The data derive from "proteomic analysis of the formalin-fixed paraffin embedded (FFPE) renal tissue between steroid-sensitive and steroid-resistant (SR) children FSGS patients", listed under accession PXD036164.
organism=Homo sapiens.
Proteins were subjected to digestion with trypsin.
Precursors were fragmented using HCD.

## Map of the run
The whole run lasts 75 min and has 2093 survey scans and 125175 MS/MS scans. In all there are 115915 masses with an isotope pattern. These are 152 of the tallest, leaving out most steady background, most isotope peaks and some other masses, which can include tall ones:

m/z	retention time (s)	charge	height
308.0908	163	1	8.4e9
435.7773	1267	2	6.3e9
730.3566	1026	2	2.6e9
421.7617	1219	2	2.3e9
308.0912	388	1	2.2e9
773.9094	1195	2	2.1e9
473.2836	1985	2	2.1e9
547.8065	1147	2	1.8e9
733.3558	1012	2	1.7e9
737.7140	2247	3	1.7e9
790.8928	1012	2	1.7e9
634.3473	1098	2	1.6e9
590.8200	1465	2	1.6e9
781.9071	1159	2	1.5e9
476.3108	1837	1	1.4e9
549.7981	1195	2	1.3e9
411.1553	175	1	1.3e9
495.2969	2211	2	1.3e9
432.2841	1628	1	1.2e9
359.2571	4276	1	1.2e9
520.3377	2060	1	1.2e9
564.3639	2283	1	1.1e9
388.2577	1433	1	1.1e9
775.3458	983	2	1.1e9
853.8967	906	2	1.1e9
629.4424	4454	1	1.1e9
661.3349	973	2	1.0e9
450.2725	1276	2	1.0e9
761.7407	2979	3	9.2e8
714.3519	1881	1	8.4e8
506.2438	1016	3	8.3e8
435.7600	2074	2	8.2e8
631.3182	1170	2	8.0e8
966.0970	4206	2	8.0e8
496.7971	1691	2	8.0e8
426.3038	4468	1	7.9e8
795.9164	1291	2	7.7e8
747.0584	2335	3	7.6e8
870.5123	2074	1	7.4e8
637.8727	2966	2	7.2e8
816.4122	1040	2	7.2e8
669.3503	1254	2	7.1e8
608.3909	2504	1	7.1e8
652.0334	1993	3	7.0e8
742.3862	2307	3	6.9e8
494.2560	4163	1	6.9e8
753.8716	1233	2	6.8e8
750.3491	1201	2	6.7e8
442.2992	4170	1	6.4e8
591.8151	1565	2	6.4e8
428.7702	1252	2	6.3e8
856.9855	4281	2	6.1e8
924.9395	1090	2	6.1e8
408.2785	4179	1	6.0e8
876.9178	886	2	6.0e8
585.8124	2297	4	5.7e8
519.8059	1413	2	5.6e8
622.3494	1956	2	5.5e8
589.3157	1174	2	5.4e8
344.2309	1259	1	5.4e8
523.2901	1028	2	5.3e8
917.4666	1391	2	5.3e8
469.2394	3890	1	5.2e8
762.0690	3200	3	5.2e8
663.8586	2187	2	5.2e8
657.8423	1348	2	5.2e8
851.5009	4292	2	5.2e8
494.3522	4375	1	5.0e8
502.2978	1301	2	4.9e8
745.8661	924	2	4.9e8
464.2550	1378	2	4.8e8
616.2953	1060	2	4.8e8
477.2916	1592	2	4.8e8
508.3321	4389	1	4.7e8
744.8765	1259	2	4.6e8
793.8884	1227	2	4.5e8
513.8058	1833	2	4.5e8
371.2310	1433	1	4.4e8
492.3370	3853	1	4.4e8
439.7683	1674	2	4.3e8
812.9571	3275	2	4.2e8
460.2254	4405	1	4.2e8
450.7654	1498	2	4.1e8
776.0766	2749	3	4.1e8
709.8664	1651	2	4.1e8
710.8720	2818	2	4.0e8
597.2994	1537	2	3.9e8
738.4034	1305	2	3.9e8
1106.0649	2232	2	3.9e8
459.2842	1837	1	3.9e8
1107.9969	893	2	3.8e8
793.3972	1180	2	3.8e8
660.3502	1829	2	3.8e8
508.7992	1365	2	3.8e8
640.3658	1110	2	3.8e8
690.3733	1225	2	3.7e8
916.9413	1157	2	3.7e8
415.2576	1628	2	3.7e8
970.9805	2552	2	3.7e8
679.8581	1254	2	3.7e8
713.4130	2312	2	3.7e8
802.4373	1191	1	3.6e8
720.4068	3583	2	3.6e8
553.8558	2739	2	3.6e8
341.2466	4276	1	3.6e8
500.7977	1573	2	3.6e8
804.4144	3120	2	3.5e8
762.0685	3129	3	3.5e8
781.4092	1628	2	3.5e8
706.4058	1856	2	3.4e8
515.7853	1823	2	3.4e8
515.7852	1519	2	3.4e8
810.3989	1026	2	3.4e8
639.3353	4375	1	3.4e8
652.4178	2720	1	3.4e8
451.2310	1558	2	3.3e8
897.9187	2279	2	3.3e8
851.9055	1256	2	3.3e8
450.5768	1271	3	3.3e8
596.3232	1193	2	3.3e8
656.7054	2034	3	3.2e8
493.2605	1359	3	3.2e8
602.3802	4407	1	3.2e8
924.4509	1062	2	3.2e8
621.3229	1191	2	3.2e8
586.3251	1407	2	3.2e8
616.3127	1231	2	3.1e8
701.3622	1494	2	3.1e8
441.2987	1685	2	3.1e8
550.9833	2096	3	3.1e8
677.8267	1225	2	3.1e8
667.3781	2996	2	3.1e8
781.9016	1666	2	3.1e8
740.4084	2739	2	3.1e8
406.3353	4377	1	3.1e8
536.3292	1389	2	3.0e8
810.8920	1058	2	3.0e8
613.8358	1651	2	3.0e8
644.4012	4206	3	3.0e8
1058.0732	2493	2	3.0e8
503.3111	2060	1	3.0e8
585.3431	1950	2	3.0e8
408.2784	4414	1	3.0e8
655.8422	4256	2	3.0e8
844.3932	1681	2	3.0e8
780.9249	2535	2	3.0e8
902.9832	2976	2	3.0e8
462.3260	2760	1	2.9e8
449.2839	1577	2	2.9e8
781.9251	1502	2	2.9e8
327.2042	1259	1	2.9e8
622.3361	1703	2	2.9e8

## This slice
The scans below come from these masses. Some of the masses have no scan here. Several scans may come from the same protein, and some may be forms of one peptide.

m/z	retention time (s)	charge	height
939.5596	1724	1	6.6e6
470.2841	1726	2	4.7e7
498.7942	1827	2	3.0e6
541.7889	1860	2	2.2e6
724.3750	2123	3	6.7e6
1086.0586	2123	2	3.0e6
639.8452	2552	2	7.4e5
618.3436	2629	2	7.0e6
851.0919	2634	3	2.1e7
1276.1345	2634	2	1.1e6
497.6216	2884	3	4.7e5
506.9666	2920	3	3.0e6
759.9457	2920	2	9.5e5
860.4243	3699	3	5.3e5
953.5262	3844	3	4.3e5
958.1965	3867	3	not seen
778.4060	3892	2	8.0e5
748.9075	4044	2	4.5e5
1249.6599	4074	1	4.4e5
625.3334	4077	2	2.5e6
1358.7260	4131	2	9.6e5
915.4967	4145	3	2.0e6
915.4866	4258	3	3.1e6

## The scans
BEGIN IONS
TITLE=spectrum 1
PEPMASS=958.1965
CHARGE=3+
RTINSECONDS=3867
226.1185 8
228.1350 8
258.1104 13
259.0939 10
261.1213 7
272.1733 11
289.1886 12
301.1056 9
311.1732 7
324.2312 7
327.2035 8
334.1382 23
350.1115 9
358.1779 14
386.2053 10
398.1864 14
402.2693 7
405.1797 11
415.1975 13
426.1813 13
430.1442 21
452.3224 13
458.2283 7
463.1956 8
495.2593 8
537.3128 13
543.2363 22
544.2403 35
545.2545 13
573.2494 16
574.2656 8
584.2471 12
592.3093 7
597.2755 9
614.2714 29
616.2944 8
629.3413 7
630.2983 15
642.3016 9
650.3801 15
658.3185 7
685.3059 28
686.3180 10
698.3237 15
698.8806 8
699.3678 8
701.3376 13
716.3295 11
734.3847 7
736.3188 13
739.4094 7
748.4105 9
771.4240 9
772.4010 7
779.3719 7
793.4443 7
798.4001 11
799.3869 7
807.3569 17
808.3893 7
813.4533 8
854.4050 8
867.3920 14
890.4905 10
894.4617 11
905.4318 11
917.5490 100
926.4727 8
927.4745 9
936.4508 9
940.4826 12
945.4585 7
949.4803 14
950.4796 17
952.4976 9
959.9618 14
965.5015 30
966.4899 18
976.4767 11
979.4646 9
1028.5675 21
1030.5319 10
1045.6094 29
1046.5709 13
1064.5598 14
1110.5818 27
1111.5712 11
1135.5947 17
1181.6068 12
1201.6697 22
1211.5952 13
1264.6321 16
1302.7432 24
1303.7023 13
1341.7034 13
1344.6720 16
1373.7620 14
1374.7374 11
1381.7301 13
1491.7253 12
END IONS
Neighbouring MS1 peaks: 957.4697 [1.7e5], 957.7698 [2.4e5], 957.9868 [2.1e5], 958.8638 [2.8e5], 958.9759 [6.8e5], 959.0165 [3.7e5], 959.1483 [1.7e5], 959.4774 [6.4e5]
Match: KPLLPYTPGSDVAGVIEAVGDNASAFK[Dimethyl]K - 35% / anything else - 65%
Ion assignments: 793.4443 is y_7 | 965.5015 is y_9 | 1064.5598 is y_10 | 1135.5947 is y_11 | 1264.6321 is y_12 | 1030.5319 is y_21(2+) | 452.3224 is b_4 | 698.8806 is b_14(2+) | 748.4105 is b_15(2+) | 890.4905 is y_8-H2O | 1046.5709 is y_10-H2O | 739.4094 is b_15-H2O(2+) | 952.4976 is prec-NH3(3+)

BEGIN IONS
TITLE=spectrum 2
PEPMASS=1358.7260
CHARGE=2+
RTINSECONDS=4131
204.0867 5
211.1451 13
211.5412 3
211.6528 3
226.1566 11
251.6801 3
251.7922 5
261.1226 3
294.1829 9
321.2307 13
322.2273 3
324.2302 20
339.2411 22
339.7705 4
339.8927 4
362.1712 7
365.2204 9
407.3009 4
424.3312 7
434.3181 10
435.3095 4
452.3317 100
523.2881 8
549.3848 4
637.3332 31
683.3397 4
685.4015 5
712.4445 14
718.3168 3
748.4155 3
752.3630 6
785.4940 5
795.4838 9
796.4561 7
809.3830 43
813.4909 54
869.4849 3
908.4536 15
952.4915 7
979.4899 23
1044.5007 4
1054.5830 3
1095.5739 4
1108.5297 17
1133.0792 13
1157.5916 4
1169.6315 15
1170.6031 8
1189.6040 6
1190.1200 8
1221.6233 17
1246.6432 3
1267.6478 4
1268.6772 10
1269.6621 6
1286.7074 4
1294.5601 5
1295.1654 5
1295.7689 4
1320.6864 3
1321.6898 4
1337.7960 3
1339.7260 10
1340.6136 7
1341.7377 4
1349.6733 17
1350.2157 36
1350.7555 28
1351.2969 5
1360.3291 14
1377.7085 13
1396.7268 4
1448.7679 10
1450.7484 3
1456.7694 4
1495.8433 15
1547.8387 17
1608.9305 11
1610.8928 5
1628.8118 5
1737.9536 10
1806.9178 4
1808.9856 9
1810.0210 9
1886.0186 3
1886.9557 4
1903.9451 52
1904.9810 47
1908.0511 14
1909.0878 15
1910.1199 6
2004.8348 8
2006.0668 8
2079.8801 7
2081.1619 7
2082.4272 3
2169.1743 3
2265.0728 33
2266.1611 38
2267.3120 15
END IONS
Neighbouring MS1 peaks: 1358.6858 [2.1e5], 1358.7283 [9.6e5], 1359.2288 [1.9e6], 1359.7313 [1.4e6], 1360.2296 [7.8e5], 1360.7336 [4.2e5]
Match: KPLLPYTPGSDVAGVIEAVGDNASAFK - 98%
Ion assignments: 294.1829 is y_2 | 365.2204 is y_3 | 523.2881 is y_5 | 637.3332 is y_6 | 752.3630 is y_7 | 809.3830 is y_8 | 908.4536 is y_9 | 979.4899 is y_10 | 1108.5297 is y_11 | 1221.6233 is y_12 | 1320.6864 is y_13 | 1377.7085 is y_14 | 1448.7679 is y_15 | 1547.8387 is y_16 | 1806.9178 is y_19 | 1903.9451 is y_20 | 952.4915 is y_20(2+) | 1189.6040 is y_24(2+) | 226.1566 is b_2 | 339.2411 is b_3 | 452.3317 is b_4 | 549.3848 is b_5 | 712.4445 is b_6 | 813.4909 is b_7 | 1054.5830 is b_10 | 1169.6315 is b_11 | 1268.6772 is b_12 | 1339.7260 is b_13 | 1495.8433 is b_15 | 748.4155 is b_15(2+) | 1608.9305 is b_16 | 1737.9536 is b_17 | 869.4849 is b_17(2+) | 1808.9856 is b_18 | 1908.0511 is b_19 | 1133.0792 is b_23(2+) | 1886.9557 is y_20-NH3 | 321.2307 is b_3-H2O | 434.3181 is b_4-H2O | 795.4838 is b_7-H2O | 796.4561 is b_7-NH3 | 424.3312 is a_4 | 785.4940 is a_7 | 1350.2157 is prec-NH3(2+) | 211.1451 is internal PL | 261.1226 is internal PY | 324.2302 is internal PLL | 362.1712 is internal PYT | 1321.6898 is y_13 isotope

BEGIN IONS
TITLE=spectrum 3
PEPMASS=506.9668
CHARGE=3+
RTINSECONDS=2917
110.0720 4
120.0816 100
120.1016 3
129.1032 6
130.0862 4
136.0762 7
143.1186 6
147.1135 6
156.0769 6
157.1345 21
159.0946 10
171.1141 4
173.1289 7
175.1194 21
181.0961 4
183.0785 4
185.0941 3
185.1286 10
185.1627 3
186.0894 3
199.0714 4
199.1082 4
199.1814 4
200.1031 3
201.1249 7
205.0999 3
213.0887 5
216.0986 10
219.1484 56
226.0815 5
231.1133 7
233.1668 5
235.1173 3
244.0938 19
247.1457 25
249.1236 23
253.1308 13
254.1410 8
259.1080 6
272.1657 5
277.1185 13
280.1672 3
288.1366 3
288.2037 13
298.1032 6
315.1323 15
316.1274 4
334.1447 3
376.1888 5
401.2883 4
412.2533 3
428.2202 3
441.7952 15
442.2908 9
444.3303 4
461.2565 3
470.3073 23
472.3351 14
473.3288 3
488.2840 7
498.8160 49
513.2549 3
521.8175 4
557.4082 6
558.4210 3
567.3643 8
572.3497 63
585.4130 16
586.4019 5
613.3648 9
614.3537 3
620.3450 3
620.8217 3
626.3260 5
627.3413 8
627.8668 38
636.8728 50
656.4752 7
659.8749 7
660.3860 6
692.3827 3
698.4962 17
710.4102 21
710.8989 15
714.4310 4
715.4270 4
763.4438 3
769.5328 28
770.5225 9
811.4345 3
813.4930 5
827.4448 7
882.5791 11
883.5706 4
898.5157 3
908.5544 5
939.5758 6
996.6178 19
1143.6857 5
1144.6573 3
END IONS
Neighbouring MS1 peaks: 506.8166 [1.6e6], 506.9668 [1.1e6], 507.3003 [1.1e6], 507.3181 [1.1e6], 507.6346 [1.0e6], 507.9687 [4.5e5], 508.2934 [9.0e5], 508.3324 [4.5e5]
Match: VFEFGGPEVLK[Dimethyl]LR - 90%
Ion assignments: 175.1194 is y_1 | 288.2037 is y_2 | 444.3303 is y_3 | 557.4082 is y_4 | 656.4752 is y_5 | 882.5791 is y_7 | 441.7952 is y_7(2+) | 470.3073 is y_8(2+) | 996.6178 is y_9 | 498.8160 is y_9(2+) | 1143.6857 is y_10 | 572.3497 is y_10(2+) | 636.8728 is y_11(2+) | 710.4102 is y_12(2+) | 247.1457 is b_2 | 376.1888 is b_3 | 627.8668 is y_11-H2O(2+) | 219.1484 is a_2 | 205.0999 is internal FG | 249.1236 is internal FE-CO | 259.1080 is internal FE-H2O | 277.1185 is internal FE | 120.0816 is imm. F

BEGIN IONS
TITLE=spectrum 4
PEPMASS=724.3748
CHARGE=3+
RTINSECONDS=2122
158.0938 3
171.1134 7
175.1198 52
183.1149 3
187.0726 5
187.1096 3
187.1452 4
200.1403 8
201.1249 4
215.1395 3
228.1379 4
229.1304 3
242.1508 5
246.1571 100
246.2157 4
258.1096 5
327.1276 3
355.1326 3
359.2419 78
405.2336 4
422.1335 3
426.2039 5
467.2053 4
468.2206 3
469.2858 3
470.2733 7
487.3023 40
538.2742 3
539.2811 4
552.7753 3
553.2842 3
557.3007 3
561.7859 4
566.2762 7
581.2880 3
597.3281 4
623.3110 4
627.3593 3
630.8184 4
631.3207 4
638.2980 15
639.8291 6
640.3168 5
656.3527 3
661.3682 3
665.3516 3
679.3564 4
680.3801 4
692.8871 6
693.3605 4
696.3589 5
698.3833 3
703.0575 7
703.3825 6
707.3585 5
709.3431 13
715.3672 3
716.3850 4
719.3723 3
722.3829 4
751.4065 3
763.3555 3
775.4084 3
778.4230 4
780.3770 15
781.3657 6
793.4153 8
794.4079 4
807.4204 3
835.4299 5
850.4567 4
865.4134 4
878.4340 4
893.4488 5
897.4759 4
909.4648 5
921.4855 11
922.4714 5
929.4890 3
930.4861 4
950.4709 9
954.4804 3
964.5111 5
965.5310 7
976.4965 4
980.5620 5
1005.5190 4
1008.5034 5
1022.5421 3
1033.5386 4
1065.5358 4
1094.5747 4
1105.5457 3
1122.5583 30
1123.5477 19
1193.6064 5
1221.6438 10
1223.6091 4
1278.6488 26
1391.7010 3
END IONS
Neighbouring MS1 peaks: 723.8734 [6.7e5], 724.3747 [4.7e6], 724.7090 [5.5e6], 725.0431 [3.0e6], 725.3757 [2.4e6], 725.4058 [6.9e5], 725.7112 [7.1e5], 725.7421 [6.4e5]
Match: AGESVLVHGASGGVGLAAC[Trioxidation]QIAR - 90%
Ion assignments: 175.1198 is y_1 | 246.1571 is y_2 | 359.2419 is y_3 | 487.3023 is y_4 | 638.2980 is y_5 | 709.3431 is y_6 | 780.3770 is y_7 | 893.4488 is y_8 | 950.4709 is y_9 | 258.1096 is b_3 | 557.3007 is b_6 | 656.3527 is b_7 | 793.4153 is b_8 | 850.4567 is b_9 | 921.4855 is b_10 | 1008.5034 is b_11 | 1065.5358 is b_12 | 1122.5583 is b_13 | 561.7859 is b_13(2+) | 1221.6438 is b_14 | 1278.6488 is b_15 | 639.8291 is b_15(2+) | 1391.7010 is b_16 | 696.3589 is b_16(2+) | 158.0938 is y_1-NH3 | 229.1304 is y_2-NH3 | 470.2733 is y_4-NH3 | 763.3555 is y_7-NH3 | 327.1276 is b_4-H2O | 426.2039 is b_5-H2O | 539.2811 is b_6-H2O | 775.4084 is b_8-H2O | 552.7753 is b_13-H2O(2+) | 630.8184 is b_15-H2O(2+) | 954.4804 is b_21-H2O(2+) | 171.1134 is internal GL | 187.0726 is internal GE | 187.1096 is internal SV | 242.1508 is internal QI | 422.1335 is internal AAC[Trioxidation]Q | 631.3207 is b_15-H2O(2+) isotope

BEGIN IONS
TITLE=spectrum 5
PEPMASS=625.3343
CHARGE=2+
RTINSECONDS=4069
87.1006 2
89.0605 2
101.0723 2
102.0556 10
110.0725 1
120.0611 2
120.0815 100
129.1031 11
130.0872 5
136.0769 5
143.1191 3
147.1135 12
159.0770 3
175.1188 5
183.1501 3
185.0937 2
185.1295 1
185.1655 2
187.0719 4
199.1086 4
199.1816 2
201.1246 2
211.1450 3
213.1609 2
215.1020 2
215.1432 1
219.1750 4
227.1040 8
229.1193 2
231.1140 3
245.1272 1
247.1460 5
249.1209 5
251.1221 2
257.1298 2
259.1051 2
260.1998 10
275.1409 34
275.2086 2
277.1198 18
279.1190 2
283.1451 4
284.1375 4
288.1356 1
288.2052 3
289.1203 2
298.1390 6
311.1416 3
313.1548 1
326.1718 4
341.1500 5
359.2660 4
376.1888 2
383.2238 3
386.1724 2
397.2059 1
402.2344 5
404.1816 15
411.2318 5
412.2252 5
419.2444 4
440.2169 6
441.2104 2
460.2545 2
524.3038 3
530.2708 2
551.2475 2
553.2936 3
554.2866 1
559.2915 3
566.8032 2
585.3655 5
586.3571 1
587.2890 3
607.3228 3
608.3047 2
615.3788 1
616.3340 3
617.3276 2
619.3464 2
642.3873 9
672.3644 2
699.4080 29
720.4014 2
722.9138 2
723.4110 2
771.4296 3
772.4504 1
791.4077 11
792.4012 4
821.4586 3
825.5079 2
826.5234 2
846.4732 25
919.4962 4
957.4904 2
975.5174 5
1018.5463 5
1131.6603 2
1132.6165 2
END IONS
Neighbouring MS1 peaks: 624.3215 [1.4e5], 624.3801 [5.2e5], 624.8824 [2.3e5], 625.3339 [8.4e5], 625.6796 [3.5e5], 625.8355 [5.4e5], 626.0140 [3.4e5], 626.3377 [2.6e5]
Match: [Formyl]-VFEFGGPEVLK - 85% / anything else - 15%
Ion assignments: 147.1135 is y_1 | 260.1998 is y_2 | 359.2660 is y_3 | 585.3655 is y_5 | 642.3873 is y_6 | 699.4080 is y_7 | 846.4732 is y_8 | 975.5174 is y_9 | 275.1409 is b_2 | 404.1816 is b_3 | 551.2475 is b_4 | 129.1031 is y_1-H2O | 130.0872 is y_1-NH3 | 957.4904 is y_9-H2O | 257.1298 is b_2-H2O | 386.1724 is b_3-H2O | 247.1460 is a_2 | 376.1888 is a_3 | 185.1655 is internal VL-CO | 199.1086 is internal PE-CO | 201.1246 is internal EV-CO | 213.1609 is internal VL | 227.1040 is internal PE | 229.1193 is internal EV | 277.1198 is internal FE | 326.1718 is internal PEV | 341.1500 is internal GGPE | 102.0556 is imm. E | 120.0815 is imm. F

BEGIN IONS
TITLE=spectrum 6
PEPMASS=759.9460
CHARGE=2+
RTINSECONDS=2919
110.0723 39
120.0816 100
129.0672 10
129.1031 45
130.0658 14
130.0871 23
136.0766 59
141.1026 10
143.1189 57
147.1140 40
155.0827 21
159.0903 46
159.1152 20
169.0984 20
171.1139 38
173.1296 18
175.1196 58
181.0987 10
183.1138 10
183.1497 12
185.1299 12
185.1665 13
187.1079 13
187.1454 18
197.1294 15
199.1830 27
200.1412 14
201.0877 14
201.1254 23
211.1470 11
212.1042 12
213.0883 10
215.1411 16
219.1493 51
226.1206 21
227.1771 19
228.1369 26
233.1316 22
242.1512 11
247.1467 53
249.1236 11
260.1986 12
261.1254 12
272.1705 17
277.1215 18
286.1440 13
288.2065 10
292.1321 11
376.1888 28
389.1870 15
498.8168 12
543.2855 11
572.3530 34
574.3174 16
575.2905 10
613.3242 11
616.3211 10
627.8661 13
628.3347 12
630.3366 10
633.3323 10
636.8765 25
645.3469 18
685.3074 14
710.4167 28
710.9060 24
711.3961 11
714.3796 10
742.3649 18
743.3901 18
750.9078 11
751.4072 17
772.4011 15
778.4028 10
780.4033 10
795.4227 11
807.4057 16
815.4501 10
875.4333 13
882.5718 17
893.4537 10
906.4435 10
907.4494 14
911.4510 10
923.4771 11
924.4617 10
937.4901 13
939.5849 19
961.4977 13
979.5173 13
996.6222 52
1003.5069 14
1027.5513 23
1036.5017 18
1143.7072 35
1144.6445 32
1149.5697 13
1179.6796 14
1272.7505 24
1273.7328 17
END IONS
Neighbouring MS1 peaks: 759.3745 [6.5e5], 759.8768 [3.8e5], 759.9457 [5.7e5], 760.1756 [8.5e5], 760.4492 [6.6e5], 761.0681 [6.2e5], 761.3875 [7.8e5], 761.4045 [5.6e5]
The same neutral mass as scan 3, at another charge and at about the same time. Recurring here: scan 3's y_2, y_7, y_9, y_9(2+), y_10, y_10(2+), y_11(2+) and y_12(2+).
Match: VFEFGGPEVLK[Dimethyl]LR - 80% / anything else - 20%
Ion assignments: 175.1196 is y_1 | 288.2065 is y_2 | 882.5718 is y_7 | 939.5849 is y_8 | 996.6222 is y_9 | 498.8168 is y_9(2+) | 1143.7072 is y_10 | 572.3530 is y_10(2+) | 1272.7505 is y_11 | 636.8765 is y_11(2+) | 710.4167 is y_12(2+) | 247.1467 is b_2 | 376.1888 is b_3 | 627.8661 is y_11-H2O(2+) | 219.1493 is a_2 | 212.1042 is internal GGP | 120.0816 is imm. F

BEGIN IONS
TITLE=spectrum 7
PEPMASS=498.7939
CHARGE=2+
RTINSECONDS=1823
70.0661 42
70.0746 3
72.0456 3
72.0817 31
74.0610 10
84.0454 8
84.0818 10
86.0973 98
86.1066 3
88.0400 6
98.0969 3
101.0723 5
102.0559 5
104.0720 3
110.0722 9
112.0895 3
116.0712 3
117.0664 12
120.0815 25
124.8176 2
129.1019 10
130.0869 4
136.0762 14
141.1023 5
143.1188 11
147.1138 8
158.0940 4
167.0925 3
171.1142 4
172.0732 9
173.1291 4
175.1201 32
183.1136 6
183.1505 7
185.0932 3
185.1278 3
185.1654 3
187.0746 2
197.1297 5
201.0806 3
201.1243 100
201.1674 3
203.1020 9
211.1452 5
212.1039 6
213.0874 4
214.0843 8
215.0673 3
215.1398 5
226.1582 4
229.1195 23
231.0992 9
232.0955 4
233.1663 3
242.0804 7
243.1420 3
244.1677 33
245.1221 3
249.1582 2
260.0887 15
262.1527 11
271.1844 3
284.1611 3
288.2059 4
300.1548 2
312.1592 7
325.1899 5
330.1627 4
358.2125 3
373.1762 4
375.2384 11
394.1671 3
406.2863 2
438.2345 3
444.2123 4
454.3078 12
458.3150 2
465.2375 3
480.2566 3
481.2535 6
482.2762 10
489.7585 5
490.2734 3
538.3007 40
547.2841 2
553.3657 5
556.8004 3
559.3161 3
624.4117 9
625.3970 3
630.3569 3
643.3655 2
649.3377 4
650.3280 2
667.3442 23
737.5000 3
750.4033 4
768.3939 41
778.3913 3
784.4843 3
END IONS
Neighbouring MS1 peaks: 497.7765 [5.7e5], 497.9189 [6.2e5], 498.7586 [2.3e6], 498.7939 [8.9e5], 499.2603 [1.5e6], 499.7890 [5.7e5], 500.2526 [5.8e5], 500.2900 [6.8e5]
Match: [Carbamidomethyl]-SDIAVPIPK - 70% / anything else - 30%
Ion assignments: 147.1138 is y_1 | 244.1677 is y_2 | 454.3078 is y_4 | 553.3657 is y_5 | 624.4117 is y_6 | 737.5000 is y_7 | 260.0887 is b_2 | 373.1762 is b_3 | 444.2123 is b_4 | 129.1019 is y_1-H2O | 130.0869 is y_1-NH3 | 226.1582 is y_2-H2O | 242.0804 is b_2-H2O | 117.0664 is a_1 | 232.0955 is a_2 | 490.2734 is prec-NH3(2+) | 70.0661 is imm. P | 72.0817 is imm. V | 84.0818 is imm. K-NH3 | 86.0973 is imm. L/I | 88.0400 is imm. D

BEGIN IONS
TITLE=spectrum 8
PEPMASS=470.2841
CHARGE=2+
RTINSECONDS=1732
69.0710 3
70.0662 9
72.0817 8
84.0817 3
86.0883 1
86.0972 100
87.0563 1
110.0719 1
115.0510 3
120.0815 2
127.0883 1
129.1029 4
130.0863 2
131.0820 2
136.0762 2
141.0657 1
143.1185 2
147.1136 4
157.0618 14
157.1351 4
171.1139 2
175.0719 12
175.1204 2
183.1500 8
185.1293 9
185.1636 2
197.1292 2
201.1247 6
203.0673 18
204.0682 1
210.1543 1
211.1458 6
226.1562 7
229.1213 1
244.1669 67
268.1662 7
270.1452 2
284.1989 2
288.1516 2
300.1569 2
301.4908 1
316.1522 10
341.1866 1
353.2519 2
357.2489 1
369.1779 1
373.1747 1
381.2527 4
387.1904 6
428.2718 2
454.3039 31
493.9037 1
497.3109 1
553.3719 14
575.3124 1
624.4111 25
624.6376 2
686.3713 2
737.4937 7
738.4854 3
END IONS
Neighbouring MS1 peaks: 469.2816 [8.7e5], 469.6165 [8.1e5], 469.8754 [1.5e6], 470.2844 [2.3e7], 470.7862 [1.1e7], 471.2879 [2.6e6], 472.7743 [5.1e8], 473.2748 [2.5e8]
Match: SDIAVPIPK - 99%
Ion assignments: 147.1136 is y_1 | 244.1669 is y_2 | 357.2489 is y_3 | 454.3039 is y_4 | 553.3719 is y_5 | 624.4111 is y_6 | 737.4937 is y_7 | 203.0673 is b_2 | 316.1522 is b_3 | 387.1904 is b_4 | 129.1029 is y_1-H2O | 130.0863 is y_1-NH3 | 226.1562 is y_2-H2O | 369.1779 is b_4-H2O | 175.0719 is a_2 | 143.1185 is internal AV-CO | 157.1351 is internal IA-CO | 171.1139 is internal AV | 183.1500 is internal PI-CO | 185.1293 is internal IA | 197.1292 is internal VP | 201.1247 is internal DI-CO | 211.1458 is internal PI | 229.1213 is internal DI | 268.1662 is internal AVP | 284.1989 is internal IAV | 300.1569 is internal DIA | 381.2527 is internal IAVP | 70.0662 is imm. P | 72.0817 is imm. V | 84.0817 is imm. K-NH3 | 86.0972 is imm. L/I | 204.0682 is b_2 isotope

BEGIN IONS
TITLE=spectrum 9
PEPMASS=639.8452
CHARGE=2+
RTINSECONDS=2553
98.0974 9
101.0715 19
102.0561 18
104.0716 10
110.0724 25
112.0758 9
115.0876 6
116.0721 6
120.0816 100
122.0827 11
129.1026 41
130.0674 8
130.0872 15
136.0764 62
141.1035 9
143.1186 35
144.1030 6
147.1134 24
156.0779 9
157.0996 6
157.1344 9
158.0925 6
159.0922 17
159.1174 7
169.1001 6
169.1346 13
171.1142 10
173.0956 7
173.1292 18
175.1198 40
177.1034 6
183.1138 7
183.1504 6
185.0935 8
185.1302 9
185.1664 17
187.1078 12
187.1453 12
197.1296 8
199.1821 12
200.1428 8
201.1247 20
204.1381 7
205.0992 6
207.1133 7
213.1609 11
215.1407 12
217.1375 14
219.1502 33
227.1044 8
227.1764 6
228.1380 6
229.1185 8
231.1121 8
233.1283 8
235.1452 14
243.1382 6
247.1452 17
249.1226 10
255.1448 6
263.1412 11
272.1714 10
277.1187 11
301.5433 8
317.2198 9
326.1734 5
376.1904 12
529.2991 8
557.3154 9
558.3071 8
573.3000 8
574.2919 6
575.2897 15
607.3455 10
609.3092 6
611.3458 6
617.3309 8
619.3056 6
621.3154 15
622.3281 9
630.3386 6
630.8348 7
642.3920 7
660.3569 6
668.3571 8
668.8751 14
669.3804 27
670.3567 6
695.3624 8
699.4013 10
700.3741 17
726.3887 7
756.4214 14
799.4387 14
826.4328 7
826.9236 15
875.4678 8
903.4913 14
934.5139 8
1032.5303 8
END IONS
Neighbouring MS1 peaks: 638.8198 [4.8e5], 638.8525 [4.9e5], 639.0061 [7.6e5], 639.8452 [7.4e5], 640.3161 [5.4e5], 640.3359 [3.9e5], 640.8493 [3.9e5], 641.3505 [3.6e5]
Relative to scan 3, this peptide measures about 240.20 Da lighter. Shared peaks include that scan's b_2 and b_3. Moved by the same mass: scan 3's y_7 to 642.3920 (y_5 here), y_9 to 756.4214 (y_7 here), y_10 to 903.4913 (y_8 here).
Match: VFEFGGPE[Carbamidomethyl]VLK - 55% / anything else - 45%
Ion assignments: 147.1134 is y_1 | 642.3920 is y_5 | 699.4013 is y_6 | 756.4214 is y_7 | 903.4913 is y_8 | 1032.5303 is y_9 | 247.1452 is b_2 | 376.1904 is b_3 | 129.1026 is y_1-H2O | 130.0872 is y_1-NH3 | 219.1502 is a_2 | 630.8348 is prec-H2O(2+) | 102.0561 is imm. E | 120.0816 is imm. F

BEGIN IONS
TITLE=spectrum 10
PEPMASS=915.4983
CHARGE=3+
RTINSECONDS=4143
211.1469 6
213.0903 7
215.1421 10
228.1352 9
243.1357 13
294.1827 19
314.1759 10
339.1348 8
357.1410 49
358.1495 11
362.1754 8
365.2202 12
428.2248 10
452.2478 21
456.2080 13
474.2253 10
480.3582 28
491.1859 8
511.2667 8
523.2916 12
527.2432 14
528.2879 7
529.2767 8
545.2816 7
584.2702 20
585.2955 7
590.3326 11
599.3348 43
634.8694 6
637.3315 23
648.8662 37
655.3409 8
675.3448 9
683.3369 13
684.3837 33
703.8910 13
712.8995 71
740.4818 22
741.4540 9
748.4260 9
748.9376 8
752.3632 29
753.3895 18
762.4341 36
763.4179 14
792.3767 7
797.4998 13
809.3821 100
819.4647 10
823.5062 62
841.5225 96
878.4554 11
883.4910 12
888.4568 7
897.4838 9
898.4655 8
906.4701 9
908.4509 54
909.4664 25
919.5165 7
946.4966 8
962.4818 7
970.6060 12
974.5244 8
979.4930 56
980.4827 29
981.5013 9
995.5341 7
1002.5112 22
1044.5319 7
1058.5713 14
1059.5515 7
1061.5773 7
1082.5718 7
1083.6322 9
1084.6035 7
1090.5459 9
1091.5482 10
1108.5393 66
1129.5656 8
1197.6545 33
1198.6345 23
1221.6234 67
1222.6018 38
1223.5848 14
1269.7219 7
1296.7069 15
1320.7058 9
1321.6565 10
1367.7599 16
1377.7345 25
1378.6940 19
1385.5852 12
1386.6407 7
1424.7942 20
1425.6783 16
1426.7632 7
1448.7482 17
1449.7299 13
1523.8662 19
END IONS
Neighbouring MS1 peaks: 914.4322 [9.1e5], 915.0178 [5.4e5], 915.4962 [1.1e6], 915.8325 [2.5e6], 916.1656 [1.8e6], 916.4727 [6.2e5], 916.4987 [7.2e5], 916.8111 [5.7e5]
Relative to scan 2, this peptide measures about 28.04 Da heavier. The peaks in common include scan 2's y_8, y_9, y_10, y_11, y_12, y_13, y_14 and y_15. Shifted by that mass: that scan's b_4 to 480.3582, b_6 to 740.4818, b_7 to 841.5225, b_11 to 1197.6545, b_12 to 1296.7069.
Match: K[Dimethyl]PLLPYTPGSDVAGVIEAVGDNASAFK - 85% / anything else - 15%
Ion assignments: 294.1827 is y_2 | 365.2202 is y_3 | 452.2478 is y_4 | 523.2916 is y_5 | 637.3315 is y_6 | 752.3632 is y_7 | 809.3821 is y_8 | 908.4509 is y_9 | 979.4930 is y_10 | 1108.5393 is y_11 | 1221.6234 is y_12 | 1320.7058 is y_13 | 1377.7345 is y_14 | 1448.7482 is y_15 | 480.3582 is b_4 | 740.4818 is b_6 | 841.5225 is b_7 | 1197.6545 is b_11 | 599.3348 is b_11(2+) | 1296.7069 is b_12 | 648.8662 is b_12(2+) | 1367.7599 is b_13 | 684.3837 is b_13(2+) | 1424.7942 is b_14 | 712.8995 is b_14(2+) | 1523.8662 is b_15 | 762.4341 is b_15(2+) | 883.4910 is b_17(2+) | 962.4818 is y_10-NH3 | 823.5062 is b_7-H2O | 590.3326 is b_11-H2O(2+) | 703.8910 is b_14-H2O(2+) | 211.1469 is internal PL | 215.1421 is internal IE-CO | 228.1352 is internal VAG | 243.1357 is internal IE | 314.1759 is internal IEA | 357.1410 is internal PGSD | 362.1754 is internal PYT

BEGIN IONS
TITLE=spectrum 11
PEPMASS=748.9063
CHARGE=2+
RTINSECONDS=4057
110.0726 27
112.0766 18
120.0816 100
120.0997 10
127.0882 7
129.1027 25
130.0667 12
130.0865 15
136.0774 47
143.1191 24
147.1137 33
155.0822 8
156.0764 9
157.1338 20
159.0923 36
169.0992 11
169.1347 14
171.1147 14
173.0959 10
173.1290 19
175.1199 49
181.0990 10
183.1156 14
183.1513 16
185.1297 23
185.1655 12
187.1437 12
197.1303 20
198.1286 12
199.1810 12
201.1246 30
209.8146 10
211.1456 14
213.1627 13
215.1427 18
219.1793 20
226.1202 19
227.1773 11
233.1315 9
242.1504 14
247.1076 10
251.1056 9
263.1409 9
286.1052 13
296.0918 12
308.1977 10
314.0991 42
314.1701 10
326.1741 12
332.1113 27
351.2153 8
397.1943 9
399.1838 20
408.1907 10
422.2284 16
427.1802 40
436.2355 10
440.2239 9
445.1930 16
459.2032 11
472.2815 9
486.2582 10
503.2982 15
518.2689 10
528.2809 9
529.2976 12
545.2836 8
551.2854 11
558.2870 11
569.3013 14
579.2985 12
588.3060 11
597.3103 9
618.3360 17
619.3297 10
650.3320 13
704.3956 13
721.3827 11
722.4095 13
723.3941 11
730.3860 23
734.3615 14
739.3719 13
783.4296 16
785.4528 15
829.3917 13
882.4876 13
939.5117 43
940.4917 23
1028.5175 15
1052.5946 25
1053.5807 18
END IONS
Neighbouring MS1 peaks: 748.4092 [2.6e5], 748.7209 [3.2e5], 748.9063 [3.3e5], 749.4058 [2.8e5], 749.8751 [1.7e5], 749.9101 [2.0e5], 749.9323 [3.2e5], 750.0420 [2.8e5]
Match: [Formyl]-ESSIIGVTLFSSTK - 85% / anything else - 15%
Ion assignments: 147.1137 is y_1 | 422.2284 is y_4 | 569.3013 is y_5 | 783.4296 is y_7 | 882.4876 is y_8 | 939.5117 is y_9 | 1052.5946 is y_10 | 332.1113 is b_3 | 445.1930 is b_4 | 558.2870 is b_5 | 129.1027 is y_1-H2O | 130.0865 is y_1-NH3 | 551.2854 is y_5-H2O | 618.3360 is y_12-NH3(2+) | 314.0991 is b_3-H2O | 427.1802 is b_4-H2O | 120.0816 is imm. F

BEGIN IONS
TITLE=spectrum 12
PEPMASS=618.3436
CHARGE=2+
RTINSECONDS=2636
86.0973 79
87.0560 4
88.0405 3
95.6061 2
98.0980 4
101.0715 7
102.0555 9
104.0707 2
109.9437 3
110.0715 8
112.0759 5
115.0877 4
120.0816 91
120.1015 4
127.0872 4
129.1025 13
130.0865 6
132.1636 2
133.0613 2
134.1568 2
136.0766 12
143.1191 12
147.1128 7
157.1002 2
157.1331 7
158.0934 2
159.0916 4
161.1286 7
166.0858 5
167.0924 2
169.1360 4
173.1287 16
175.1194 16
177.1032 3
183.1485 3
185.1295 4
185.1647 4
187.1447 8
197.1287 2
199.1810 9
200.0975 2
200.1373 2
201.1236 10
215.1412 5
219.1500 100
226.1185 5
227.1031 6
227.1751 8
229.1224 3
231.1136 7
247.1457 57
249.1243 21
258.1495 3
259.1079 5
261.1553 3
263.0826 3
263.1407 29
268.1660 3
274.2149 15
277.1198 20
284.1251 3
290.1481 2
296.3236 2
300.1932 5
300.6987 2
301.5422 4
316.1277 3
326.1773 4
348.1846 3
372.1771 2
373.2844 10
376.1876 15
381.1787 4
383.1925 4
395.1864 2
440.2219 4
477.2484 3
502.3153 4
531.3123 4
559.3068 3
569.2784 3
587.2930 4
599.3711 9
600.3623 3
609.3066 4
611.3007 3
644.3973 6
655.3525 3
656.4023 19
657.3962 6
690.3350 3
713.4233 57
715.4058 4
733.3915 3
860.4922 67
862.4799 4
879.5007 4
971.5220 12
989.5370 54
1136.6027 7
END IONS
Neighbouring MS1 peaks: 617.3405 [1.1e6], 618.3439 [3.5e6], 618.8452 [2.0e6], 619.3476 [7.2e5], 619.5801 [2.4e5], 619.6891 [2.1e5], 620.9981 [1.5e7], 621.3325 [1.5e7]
Match: unidentified

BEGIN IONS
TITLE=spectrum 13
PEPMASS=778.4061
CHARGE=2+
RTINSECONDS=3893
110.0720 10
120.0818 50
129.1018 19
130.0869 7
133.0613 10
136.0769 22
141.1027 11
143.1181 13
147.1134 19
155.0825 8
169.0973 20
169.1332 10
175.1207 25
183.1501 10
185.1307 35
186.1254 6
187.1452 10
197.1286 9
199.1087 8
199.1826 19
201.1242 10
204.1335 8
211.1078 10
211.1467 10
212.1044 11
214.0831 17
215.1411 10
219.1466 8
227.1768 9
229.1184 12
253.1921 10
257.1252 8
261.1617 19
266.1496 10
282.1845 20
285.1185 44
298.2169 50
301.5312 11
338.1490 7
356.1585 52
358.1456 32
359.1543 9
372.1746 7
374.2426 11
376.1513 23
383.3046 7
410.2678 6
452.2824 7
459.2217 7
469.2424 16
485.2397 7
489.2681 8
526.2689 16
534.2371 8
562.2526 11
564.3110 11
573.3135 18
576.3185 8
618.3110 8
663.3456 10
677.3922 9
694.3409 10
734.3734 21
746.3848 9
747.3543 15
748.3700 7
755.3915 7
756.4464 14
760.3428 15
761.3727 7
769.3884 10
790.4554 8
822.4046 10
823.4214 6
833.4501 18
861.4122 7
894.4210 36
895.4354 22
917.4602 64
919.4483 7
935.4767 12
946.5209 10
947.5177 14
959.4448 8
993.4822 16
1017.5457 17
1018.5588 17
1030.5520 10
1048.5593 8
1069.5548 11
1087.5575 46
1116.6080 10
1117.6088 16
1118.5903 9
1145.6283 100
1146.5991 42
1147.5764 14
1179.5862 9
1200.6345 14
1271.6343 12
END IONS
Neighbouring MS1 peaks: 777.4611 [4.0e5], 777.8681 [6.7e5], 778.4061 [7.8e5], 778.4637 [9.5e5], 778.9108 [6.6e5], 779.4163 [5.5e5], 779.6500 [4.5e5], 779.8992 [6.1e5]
Match: [Formyl]-QGAAIGIPYFTAYR - 90%
Ion assignments: 175.1207 is y_1 | 917.4602 is y_7 | 459.2217 is y_7(2+) | 1030.5520 is y_8 | 1087.5575 is y_9 | 1200.6345 is y_10 | 214.0831 is b_2 | 285.1185 is b_3 | 356.1585 is b_4 | 469.2424 is b_5 | 526.2689 is b_6 | 1147.5764 is b_11 | 1069.5548 is y_9-H2O | 663.3456 is y_12-NH3(2+) | 338.1490 is b_4-H2O | 257.1252 is a_3 | 769.3884 is prec-H2O(2+) | 120.0818 is imm. F | 136.0769 is imm. Y

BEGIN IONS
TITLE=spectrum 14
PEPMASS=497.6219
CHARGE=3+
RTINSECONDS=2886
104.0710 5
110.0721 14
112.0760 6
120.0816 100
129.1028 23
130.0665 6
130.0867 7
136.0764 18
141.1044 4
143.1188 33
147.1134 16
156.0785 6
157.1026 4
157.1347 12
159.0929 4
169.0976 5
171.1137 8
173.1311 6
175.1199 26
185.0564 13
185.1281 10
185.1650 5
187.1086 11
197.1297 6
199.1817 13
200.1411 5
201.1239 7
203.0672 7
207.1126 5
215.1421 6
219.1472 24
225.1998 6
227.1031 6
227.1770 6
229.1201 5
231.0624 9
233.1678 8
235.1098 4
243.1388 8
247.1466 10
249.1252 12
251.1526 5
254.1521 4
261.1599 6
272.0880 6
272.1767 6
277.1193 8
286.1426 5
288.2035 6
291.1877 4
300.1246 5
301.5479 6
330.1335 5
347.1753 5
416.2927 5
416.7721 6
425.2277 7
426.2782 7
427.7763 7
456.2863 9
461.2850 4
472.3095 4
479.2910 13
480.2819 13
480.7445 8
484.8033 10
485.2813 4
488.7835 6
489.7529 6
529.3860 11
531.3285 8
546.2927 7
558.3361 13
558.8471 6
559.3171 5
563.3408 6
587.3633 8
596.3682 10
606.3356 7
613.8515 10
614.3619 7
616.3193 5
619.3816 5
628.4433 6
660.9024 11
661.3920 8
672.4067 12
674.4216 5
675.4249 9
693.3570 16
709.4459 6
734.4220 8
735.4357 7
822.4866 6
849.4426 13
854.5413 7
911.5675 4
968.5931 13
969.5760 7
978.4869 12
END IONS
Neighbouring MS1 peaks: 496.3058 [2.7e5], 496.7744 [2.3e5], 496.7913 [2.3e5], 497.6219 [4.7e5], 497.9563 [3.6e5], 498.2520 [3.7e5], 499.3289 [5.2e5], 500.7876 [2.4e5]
Relative to scan 3, the neutral mass is about 28.03 Da lighter. Recurring here: that scan's b_2, y_1 and y_2. Shifted by that mass, divided by the ion's charge: that scan's y_3 to 416.2927, y_4 to 529.3860, y_5 to 628.4433, y_7 to 854.5413, y_7(2+) to 427.7763.
Match: VFEFGGPEVLKLR - 99%
Ion assignments: 175.1199 is y_1 | 288.2035 is y_2 | 416.2927 is y_3 | 529.3860 is y_4 | 628.4433 is y_5 | 854.5413 is y_7 | 427.7763 is y_7(2+) | 911.5675 is y_8 | 456.2863 is y_8(2+) | 968.5931 is y_9 | 484.8033 is y_9(2+) | 558.3361 is y_10(2+) | 247.1466 is b_2 | 200.1411 is y_3-NH3(2+) | 613.8515 is y_11-H2O(2+) | 219.1472 is a_2 | 120.0816 is imm. F

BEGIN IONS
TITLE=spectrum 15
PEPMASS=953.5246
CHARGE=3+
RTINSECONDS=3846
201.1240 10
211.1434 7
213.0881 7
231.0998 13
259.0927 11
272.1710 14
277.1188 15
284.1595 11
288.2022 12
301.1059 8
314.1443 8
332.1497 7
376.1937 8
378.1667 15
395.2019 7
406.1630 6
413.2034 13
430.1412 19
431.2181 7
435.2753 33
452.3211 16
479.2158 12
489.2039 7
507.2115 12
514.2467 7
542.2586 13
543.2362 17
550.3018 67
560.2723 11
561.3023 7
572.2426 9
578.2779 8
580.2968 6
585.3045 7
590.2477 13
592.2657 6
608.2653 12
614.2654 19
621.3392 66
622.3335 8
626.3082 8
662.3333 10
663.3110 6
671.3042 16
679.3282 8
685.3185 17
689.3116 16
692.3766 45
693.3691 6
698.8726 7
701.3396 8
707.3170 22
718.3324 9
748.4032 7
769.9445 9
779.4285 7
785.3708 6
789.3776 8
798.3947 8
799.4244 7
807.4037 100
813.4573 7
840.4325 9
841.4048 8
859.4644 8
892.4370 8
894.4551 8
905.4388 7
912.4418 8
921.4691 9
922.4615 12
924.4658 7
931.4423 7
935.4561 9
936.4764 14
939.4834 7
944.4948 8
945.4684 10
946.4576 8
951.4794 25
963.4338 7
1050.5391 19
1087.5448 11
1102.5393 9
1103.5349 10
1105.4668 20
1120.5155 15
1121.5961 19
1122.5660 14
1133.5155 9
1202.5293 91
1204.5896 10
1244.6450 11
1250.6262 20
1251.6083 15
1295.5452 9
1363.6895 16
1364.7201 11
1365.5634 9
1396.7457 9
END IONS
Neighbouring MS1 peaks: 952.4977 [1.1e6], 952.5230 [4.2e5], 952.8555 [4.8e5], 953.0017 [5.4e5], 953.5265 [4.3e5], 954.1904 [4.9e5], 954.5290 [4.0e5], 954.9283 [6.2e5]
Match: KPLLPYTPGSDVAGVIEAVGDNASAFK[Methyl]K - 30% / anything else - 70%
Ion assignments: 779.4285 is y_7 | 894.4551 is y_8 | 951.4794 is y_9 | 1050.5391 is y_10 | 1121.5961 is y_11 | 561.3023 is y_11(2+) | 1250.6262 is y_12 | 1363.6895 is y_13 | 452.3211 is b_4 | 585.3045 is b_11(2+) | 1396.7457 is b_14 | 698.8726 is b_14(2+) | 748.4032 is b_15(2+)

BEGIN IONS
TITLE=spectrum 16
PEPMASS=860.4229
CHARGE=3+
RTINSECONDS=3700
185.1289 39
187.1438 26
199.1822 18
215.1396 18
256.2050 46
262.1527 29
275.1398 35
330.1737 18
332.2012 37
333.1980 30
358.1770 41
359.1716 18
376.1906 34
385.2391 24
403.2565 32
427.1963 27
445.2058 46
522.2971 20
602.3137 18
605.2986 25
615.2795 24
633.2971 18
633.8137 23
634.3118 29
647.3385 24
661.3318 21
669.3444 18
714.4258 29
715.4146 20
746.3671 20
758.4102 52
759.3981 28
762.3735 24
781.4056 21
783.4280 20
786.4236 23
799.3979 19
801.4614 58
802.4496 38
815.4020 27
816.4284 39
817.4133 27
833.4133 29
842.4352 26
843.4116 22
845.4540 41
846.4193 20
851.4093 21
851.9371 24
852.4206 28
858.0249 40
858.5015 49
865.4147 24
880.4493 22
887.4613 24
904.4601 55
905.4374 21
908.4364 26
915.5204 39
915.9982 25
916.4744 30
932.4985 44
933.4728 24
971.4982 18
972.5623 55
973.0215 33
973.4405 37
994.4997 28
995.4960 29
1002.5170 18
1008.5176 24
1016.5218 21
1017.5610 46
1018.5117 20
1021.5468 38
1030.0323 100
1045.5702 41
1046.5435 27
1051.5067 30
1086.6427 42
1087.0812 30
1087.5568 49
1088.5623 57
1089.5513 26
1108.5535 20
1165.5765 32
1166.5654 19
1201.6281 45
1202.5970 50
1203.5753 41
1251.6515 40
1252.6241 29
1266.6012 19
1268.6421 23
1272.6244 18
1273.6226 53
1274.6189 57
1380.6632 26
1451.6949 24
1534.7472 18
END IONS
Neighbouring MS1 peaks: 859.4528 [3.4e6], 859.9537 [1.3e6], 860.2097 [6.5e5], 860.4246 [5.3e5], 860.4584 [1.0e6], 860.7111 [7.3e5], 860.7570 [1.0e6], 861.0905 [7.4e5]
Match: [Formyl]-VFTSSTISGGYAEYALAADHTVYK - 90%
Ion assignments: 647.3385 is y_5 | 762.3735 is y_6 | 833.4133 is y_7 | 904.4601 is y_8 | 1088.5623 is y_10 | 1251.6515 is y_11 | 1380.6632 is y_12 | 1451.6949 is y_13 | 275.1398 is b_2 | 376.1906 is b_3 | 851.4093 is b_8 | 908.4364 is b_9 | 815.4020 is y_7-H2O | 358.1770 is b_3-H2O | 445.2058 is b_4-H2O | 633.2971 is b_6-H2O | 746.3671 is b_7-H2O

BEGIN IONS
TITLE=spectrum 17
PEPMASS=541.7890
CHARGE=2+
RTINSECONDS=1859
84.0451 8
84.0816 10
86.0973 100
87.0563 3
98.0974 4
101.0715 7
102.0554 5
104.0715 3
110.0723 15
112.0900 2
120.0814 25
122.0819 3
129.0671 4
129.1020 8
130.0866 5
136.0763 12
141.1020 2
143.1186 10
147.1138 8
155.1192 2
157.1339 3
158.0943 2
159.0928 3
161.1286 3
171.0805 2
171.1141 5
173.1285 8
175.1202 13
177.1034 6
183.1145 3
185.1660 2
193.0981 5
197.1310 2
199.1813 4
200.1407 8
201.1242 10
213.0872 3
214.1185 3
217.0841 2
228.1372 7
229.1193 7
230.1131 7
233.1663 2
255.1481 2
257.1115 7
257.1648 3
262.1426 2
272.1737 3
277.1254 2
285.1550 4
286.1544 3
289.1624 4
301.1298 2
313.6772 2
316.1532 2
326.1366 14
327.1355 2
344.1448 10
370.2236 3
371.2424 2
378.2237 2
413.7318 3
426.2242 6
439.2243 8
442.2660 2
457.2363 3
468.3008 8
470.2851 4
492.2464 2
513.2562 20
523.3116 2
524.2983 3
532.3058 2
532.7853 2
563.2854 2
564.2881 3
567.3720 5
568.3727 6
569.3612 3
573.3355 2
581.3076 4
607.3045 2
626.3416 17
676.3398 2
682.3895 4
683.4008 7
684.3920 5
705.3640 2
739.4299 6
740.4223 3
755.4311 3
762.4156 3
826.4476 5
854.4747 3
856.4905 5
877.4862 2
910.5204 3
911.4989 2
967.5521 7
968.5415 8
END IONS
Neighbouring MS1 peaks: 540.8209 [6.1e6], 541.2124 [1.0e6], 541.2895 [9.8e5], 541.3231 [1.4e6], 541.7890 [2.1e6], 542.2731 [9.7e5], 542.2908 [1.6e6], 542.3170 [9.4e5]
Match: [Formyl]-DLSLLSHGGR - 80% / anything else - 20%
Ion assignments: 175.1202 is y_1 | 289.1624 is y_3 | 426.2242 is y_4 | 513.2562 is y_5 | 626.3416 is y_6 | 313.6772 is y_6(2+) | 739.4299 is y_7 | 370.2236 is y_7(2+) | 826.4476 is y_8 | 413.7318 is y_8(2+) | 257.1115 is b_2 | 344.1448 is b_3 | 457.2363 is b_4 | 158.0943 is y_1-NH3 | 326.1366 is b_3-H2O | 439.2243 is b_4-H2O | 229.1193 is a_2 | 316.1532 is a_3 | 532.7853 is prec-H2O(2+) | 173.1285 is internal LS-CO | 183.1145 is internal LS-H2O | 201.1242 is internal LS | 86.0973 is imm. L/I | 110.0723 is imm. H

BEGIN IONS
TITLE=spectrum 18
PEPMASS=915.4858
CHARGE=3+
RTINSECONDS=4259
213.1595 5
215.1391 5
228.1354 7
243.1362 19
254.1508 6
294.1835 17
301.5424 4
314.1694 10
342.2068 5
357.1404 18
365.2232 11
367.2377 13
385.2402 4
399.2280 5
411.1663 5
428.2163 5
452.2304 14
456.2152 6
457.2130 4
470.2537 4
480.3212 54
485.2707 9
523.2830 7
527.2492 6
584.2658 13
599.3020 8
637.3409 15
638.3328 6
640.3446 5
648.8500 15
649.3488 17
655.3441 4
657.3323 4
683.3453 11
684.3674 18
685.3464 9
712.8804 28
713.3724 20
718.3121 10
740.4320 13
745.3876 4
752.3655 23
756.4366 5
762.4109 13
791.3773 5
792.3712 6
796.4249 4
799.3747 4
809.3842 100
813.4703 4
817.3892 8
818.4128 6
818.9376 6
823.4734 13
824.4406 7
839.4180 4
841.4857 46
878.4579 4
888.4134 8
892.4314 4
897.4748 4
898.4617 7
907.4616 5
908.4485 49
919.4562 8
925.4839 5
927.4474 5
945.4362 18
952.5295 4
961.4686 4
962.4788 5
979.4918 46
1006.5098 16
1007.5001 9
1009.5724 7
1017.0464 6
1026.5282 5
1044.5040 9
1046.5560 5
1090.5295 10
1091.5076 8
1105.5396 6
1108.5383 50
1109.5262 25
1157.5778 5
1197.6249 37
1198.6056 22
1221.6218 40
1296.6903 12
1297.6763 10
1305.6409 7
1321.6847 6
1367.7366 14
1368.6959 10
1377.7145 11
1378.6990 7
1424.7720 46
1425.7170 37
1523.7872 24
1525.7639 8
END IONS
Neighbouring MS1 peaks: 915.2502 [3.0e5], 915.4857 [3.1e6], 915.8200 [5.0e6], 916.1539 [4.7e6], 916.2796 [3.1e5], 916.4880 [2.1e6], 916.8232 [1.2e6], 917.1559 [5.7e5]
Against scan 2, the neutral mass is about 28.00 Da heavier. Recurring here: scan 2's y_6, y_7, y_8, y_9, y_10, y_11, y_12 and y_14. Moved by the same mass: that scan's b_2 to 254.1508, b_3 to 367.2377, b_4 to 480.3212, b_6 to 740.4320, b_7 to 841.4857.
Match: [Formyl]-KPLLPYTPGSDVAGVIEAVGDNASAFK - 50% / K[Formyl]PLLPYTPGSDVAGVIEAVGDNASAFK - 10% / anything else - 40%
The doubt is over which residue is modified.
Ion assignments under the best match: 294.1835 is y_2 | 365.2232 is y_3 | 523.2830 is y_5 | 637.3409 is y_6 | 752.3655 is y_7 | 809.3842 is y_8 | 908.4485 is y_9 | 979.4918 is y_10 | 1108.5383 is y_11 | 1221.6218 is y_12 | 1377.7145 is y_14 | 254.1508 is b_2 | 367.2377 is b_3 | 480.3212 is b_4 | 740.4320 is b_6 | 841.4857 is b_7 | 1197.6249 is b_11 | 599.3020 is b_11(2+) | 1296.6903 is b_12 | 648.8500 is b_12(2+) | 1367.7366 is b_13 | 684.3674 is b_13(2+) | 1424.7720 is b_14 | 712.8804 is b_14(2+) | 762.4109 is b_15(2+) | 791.3773 is y_8-H2O | 792.3712 is y_8-NH3 | 961.4686 is y_10-H2O | 962.4788 is y_10-NH3 | 1090.5295 is y_11-H2O | 1091.5076 is y_11-NH3 | 823.4734 is b_7-H2O | 640.3446 is b_12-NH3(2+) | 213.1595 is internal VI | 215.1391 is internal IE-CO | 228.1354 is internal VAG | 243.1362 is internal IE | 342.2068 is internal VIE | 357.1404 is internal PGSD | 399.2280 is internal GVIE | 456.2152 is internal PGSDV | 527.2492 is internal PGSDVA | 649.3488 is b_12(2+) isotope

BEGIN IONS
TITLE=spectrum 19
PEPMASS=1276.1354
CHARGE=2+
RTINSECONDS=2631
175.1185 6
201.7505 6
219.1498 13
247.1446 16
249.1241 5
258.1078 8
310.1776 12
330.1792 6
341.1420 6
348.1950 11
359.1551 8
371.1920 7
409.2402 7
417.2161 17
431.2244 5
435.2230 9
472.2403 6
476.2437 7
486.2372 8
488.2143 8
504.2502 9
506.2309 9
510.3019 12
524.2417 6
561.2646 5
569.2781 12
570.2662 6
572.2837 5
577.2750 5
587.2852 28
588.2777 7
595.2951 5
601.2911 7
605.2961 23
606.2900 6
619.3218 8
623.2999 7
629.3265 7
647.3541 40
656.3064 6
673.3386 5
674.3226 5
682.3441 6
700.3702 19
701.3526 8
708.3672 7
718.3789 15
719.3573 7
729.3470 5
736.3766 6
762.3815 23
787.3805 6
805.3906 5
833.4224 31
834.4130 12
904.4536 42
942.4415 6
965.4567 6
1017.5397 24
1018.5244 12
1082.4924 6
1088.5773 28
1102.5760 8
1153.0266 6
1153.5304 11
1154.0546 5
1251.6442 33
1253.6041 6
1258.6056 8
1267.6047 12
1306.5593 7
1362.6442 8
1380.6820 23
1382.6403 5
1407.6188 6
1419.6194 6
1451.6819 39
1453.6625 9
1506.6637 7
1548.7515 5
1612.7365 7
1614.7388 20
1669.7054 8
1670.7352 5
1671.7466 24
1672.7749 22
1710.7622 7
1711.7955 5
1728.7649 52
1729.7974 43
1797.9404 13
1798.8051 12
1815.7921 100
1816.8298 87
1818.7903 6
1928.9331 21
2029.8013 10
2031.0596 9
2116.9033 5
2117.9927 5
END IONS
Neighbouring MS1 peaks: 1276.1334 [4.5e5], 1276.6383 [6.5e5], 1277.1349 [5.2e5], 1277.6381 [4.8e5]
Compared with scan 16, this peptide measures about 27.99 Da lighter. Shared peaks include that scan's y_5, y_6, y_7, y_8, y_10, y_11 and y_12. Shifted by that mass: that scan's b_2 to 247.1446, b_3 to 348.1950.
Match: VFTSSTISGGYAEYALAADHTVYK - 99%
Ion assignments: 310.1776 is y_2 | 409.2402 is y_3 | 510.3019 is y_4 | 647.3541 is y_5 | 762.3815 is y_6 | 833.4224 is y_7 | 904.4536 is y_8 | 1017.5397 is y_9 | 1088.5773 is y_10 | 1251.6442 is y_11 | 1380.6820 is y_12 | 1928.9331 is y_18 | 247.1446 is b_2 | 348.1950 is b_3 | 435.2230 is b_4 | 623.2999 is b_6 | 1711.7955 is y_16-NH3 | 1798.8051 is y_17-NH3 | 330.1792 is b_3-H2O | 417.2161 is b_4-H2O | 504.2502 is b_5-H2O | 605.2961 is b_6-H2O | 718.3789 is b_7-H2O | 219.1498 is a_2 | 1267.6047 is prec-NH3(2+) | 258.1078 is internal AAD | 371.1920 is internal LAAD

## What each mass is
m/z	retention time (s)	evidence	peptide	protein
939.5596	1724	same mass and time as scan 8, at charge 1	SDIAVPIPK	CRYZ
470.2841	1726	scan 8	SDIAVPIPK	CRYZ
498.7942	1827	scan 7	[Carbamidomethyl]-SDIAVPIPK (uncertain)	CRYZ, if the peptide is right
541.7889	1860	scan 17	[Formyl]-DLSLLSHGGR (uncertain)	CRYZ, if the peptide is right
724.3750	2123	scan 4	AGESVLVHGASGGVGLAAC[Trioxidation]QIAR	CRYZ
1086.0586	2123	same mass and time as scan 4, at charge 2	AGESVLVHGASGGVGLAAC[Trioxidation]QIAR	CRYZ
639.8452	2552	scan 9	VFEFGGPE[Carbamidomethyl]VLK (uncertain)	CRYZ, if the peptide is right
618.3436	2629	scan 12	unlabelled	-
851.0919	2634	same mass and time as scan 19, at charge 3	VFTSSTISGGYAEYALAADHTVYK	CRYZ
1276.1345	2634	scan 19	VFTSSTISGGYAEYALAADHTVYK	CRYZ
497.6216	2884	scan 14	VFEFGGPEVLKLR	CRYZ
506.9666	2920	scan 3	VFEFGGPEVLK[Dimethyl]LR	CRYZ
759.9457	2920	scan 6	VFEFGGPEVLK[Dimethyl]LR (uncertain)	CRYZ, if the peptide is right
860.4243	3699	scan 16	[Formyl]-VFTSSTISGGYAEYALAADHTVYK	CRYZ
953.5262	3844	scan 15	KPLLPYTPGSDVAGVIEAVGDNASAFK[Methyl]K (only a guess)	CRYZ, if the peptide is right
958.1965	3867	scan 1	KPLLPYTPGSDVAGVIEAVGDNASAFK[Dimethyl]K (only a guess)	CRYZ, if the peptide is right
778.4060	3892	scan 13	[Formyl]-QGAAIGIPYFTAYR	CRYZ
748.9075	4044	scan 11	[Formyl]-ESSIIGVTLFSSTK	CRYZ
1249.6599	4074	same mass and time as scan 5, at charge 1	[Formyl]-VFEFGGPEVLK	CRYZ
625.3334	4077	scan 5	[Formyl]-VFEFGGPEVLK	CRYZ
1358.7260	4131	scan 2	KPLLPYTPGSDVAGVIEAVGDNASAFK	CRYZ
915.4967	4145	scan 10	K[Dimethyl]PLLPYTPGSDVAGVIEAVGDNASAFK	CRYZ
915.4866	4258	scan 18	[Formyl]-KPLLPYTPGSDVAGVIEAVGDNASAFK (uncertain)	CRYZ, if the peptide is right

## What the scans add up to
- Scans 2, 3, 4, 5, 8, 10, 11, 13, 14, 16 and 19: 8 peptides of Quinone oxidoreductase (CRYZ, Q08257). These scans cover residues 13-34, 62-88, 93-116, 125-138, 148-170 and 263-276 of its 329 residues. Scans 1, 6, 7, 9, 15, 17 and 18 may belong here too.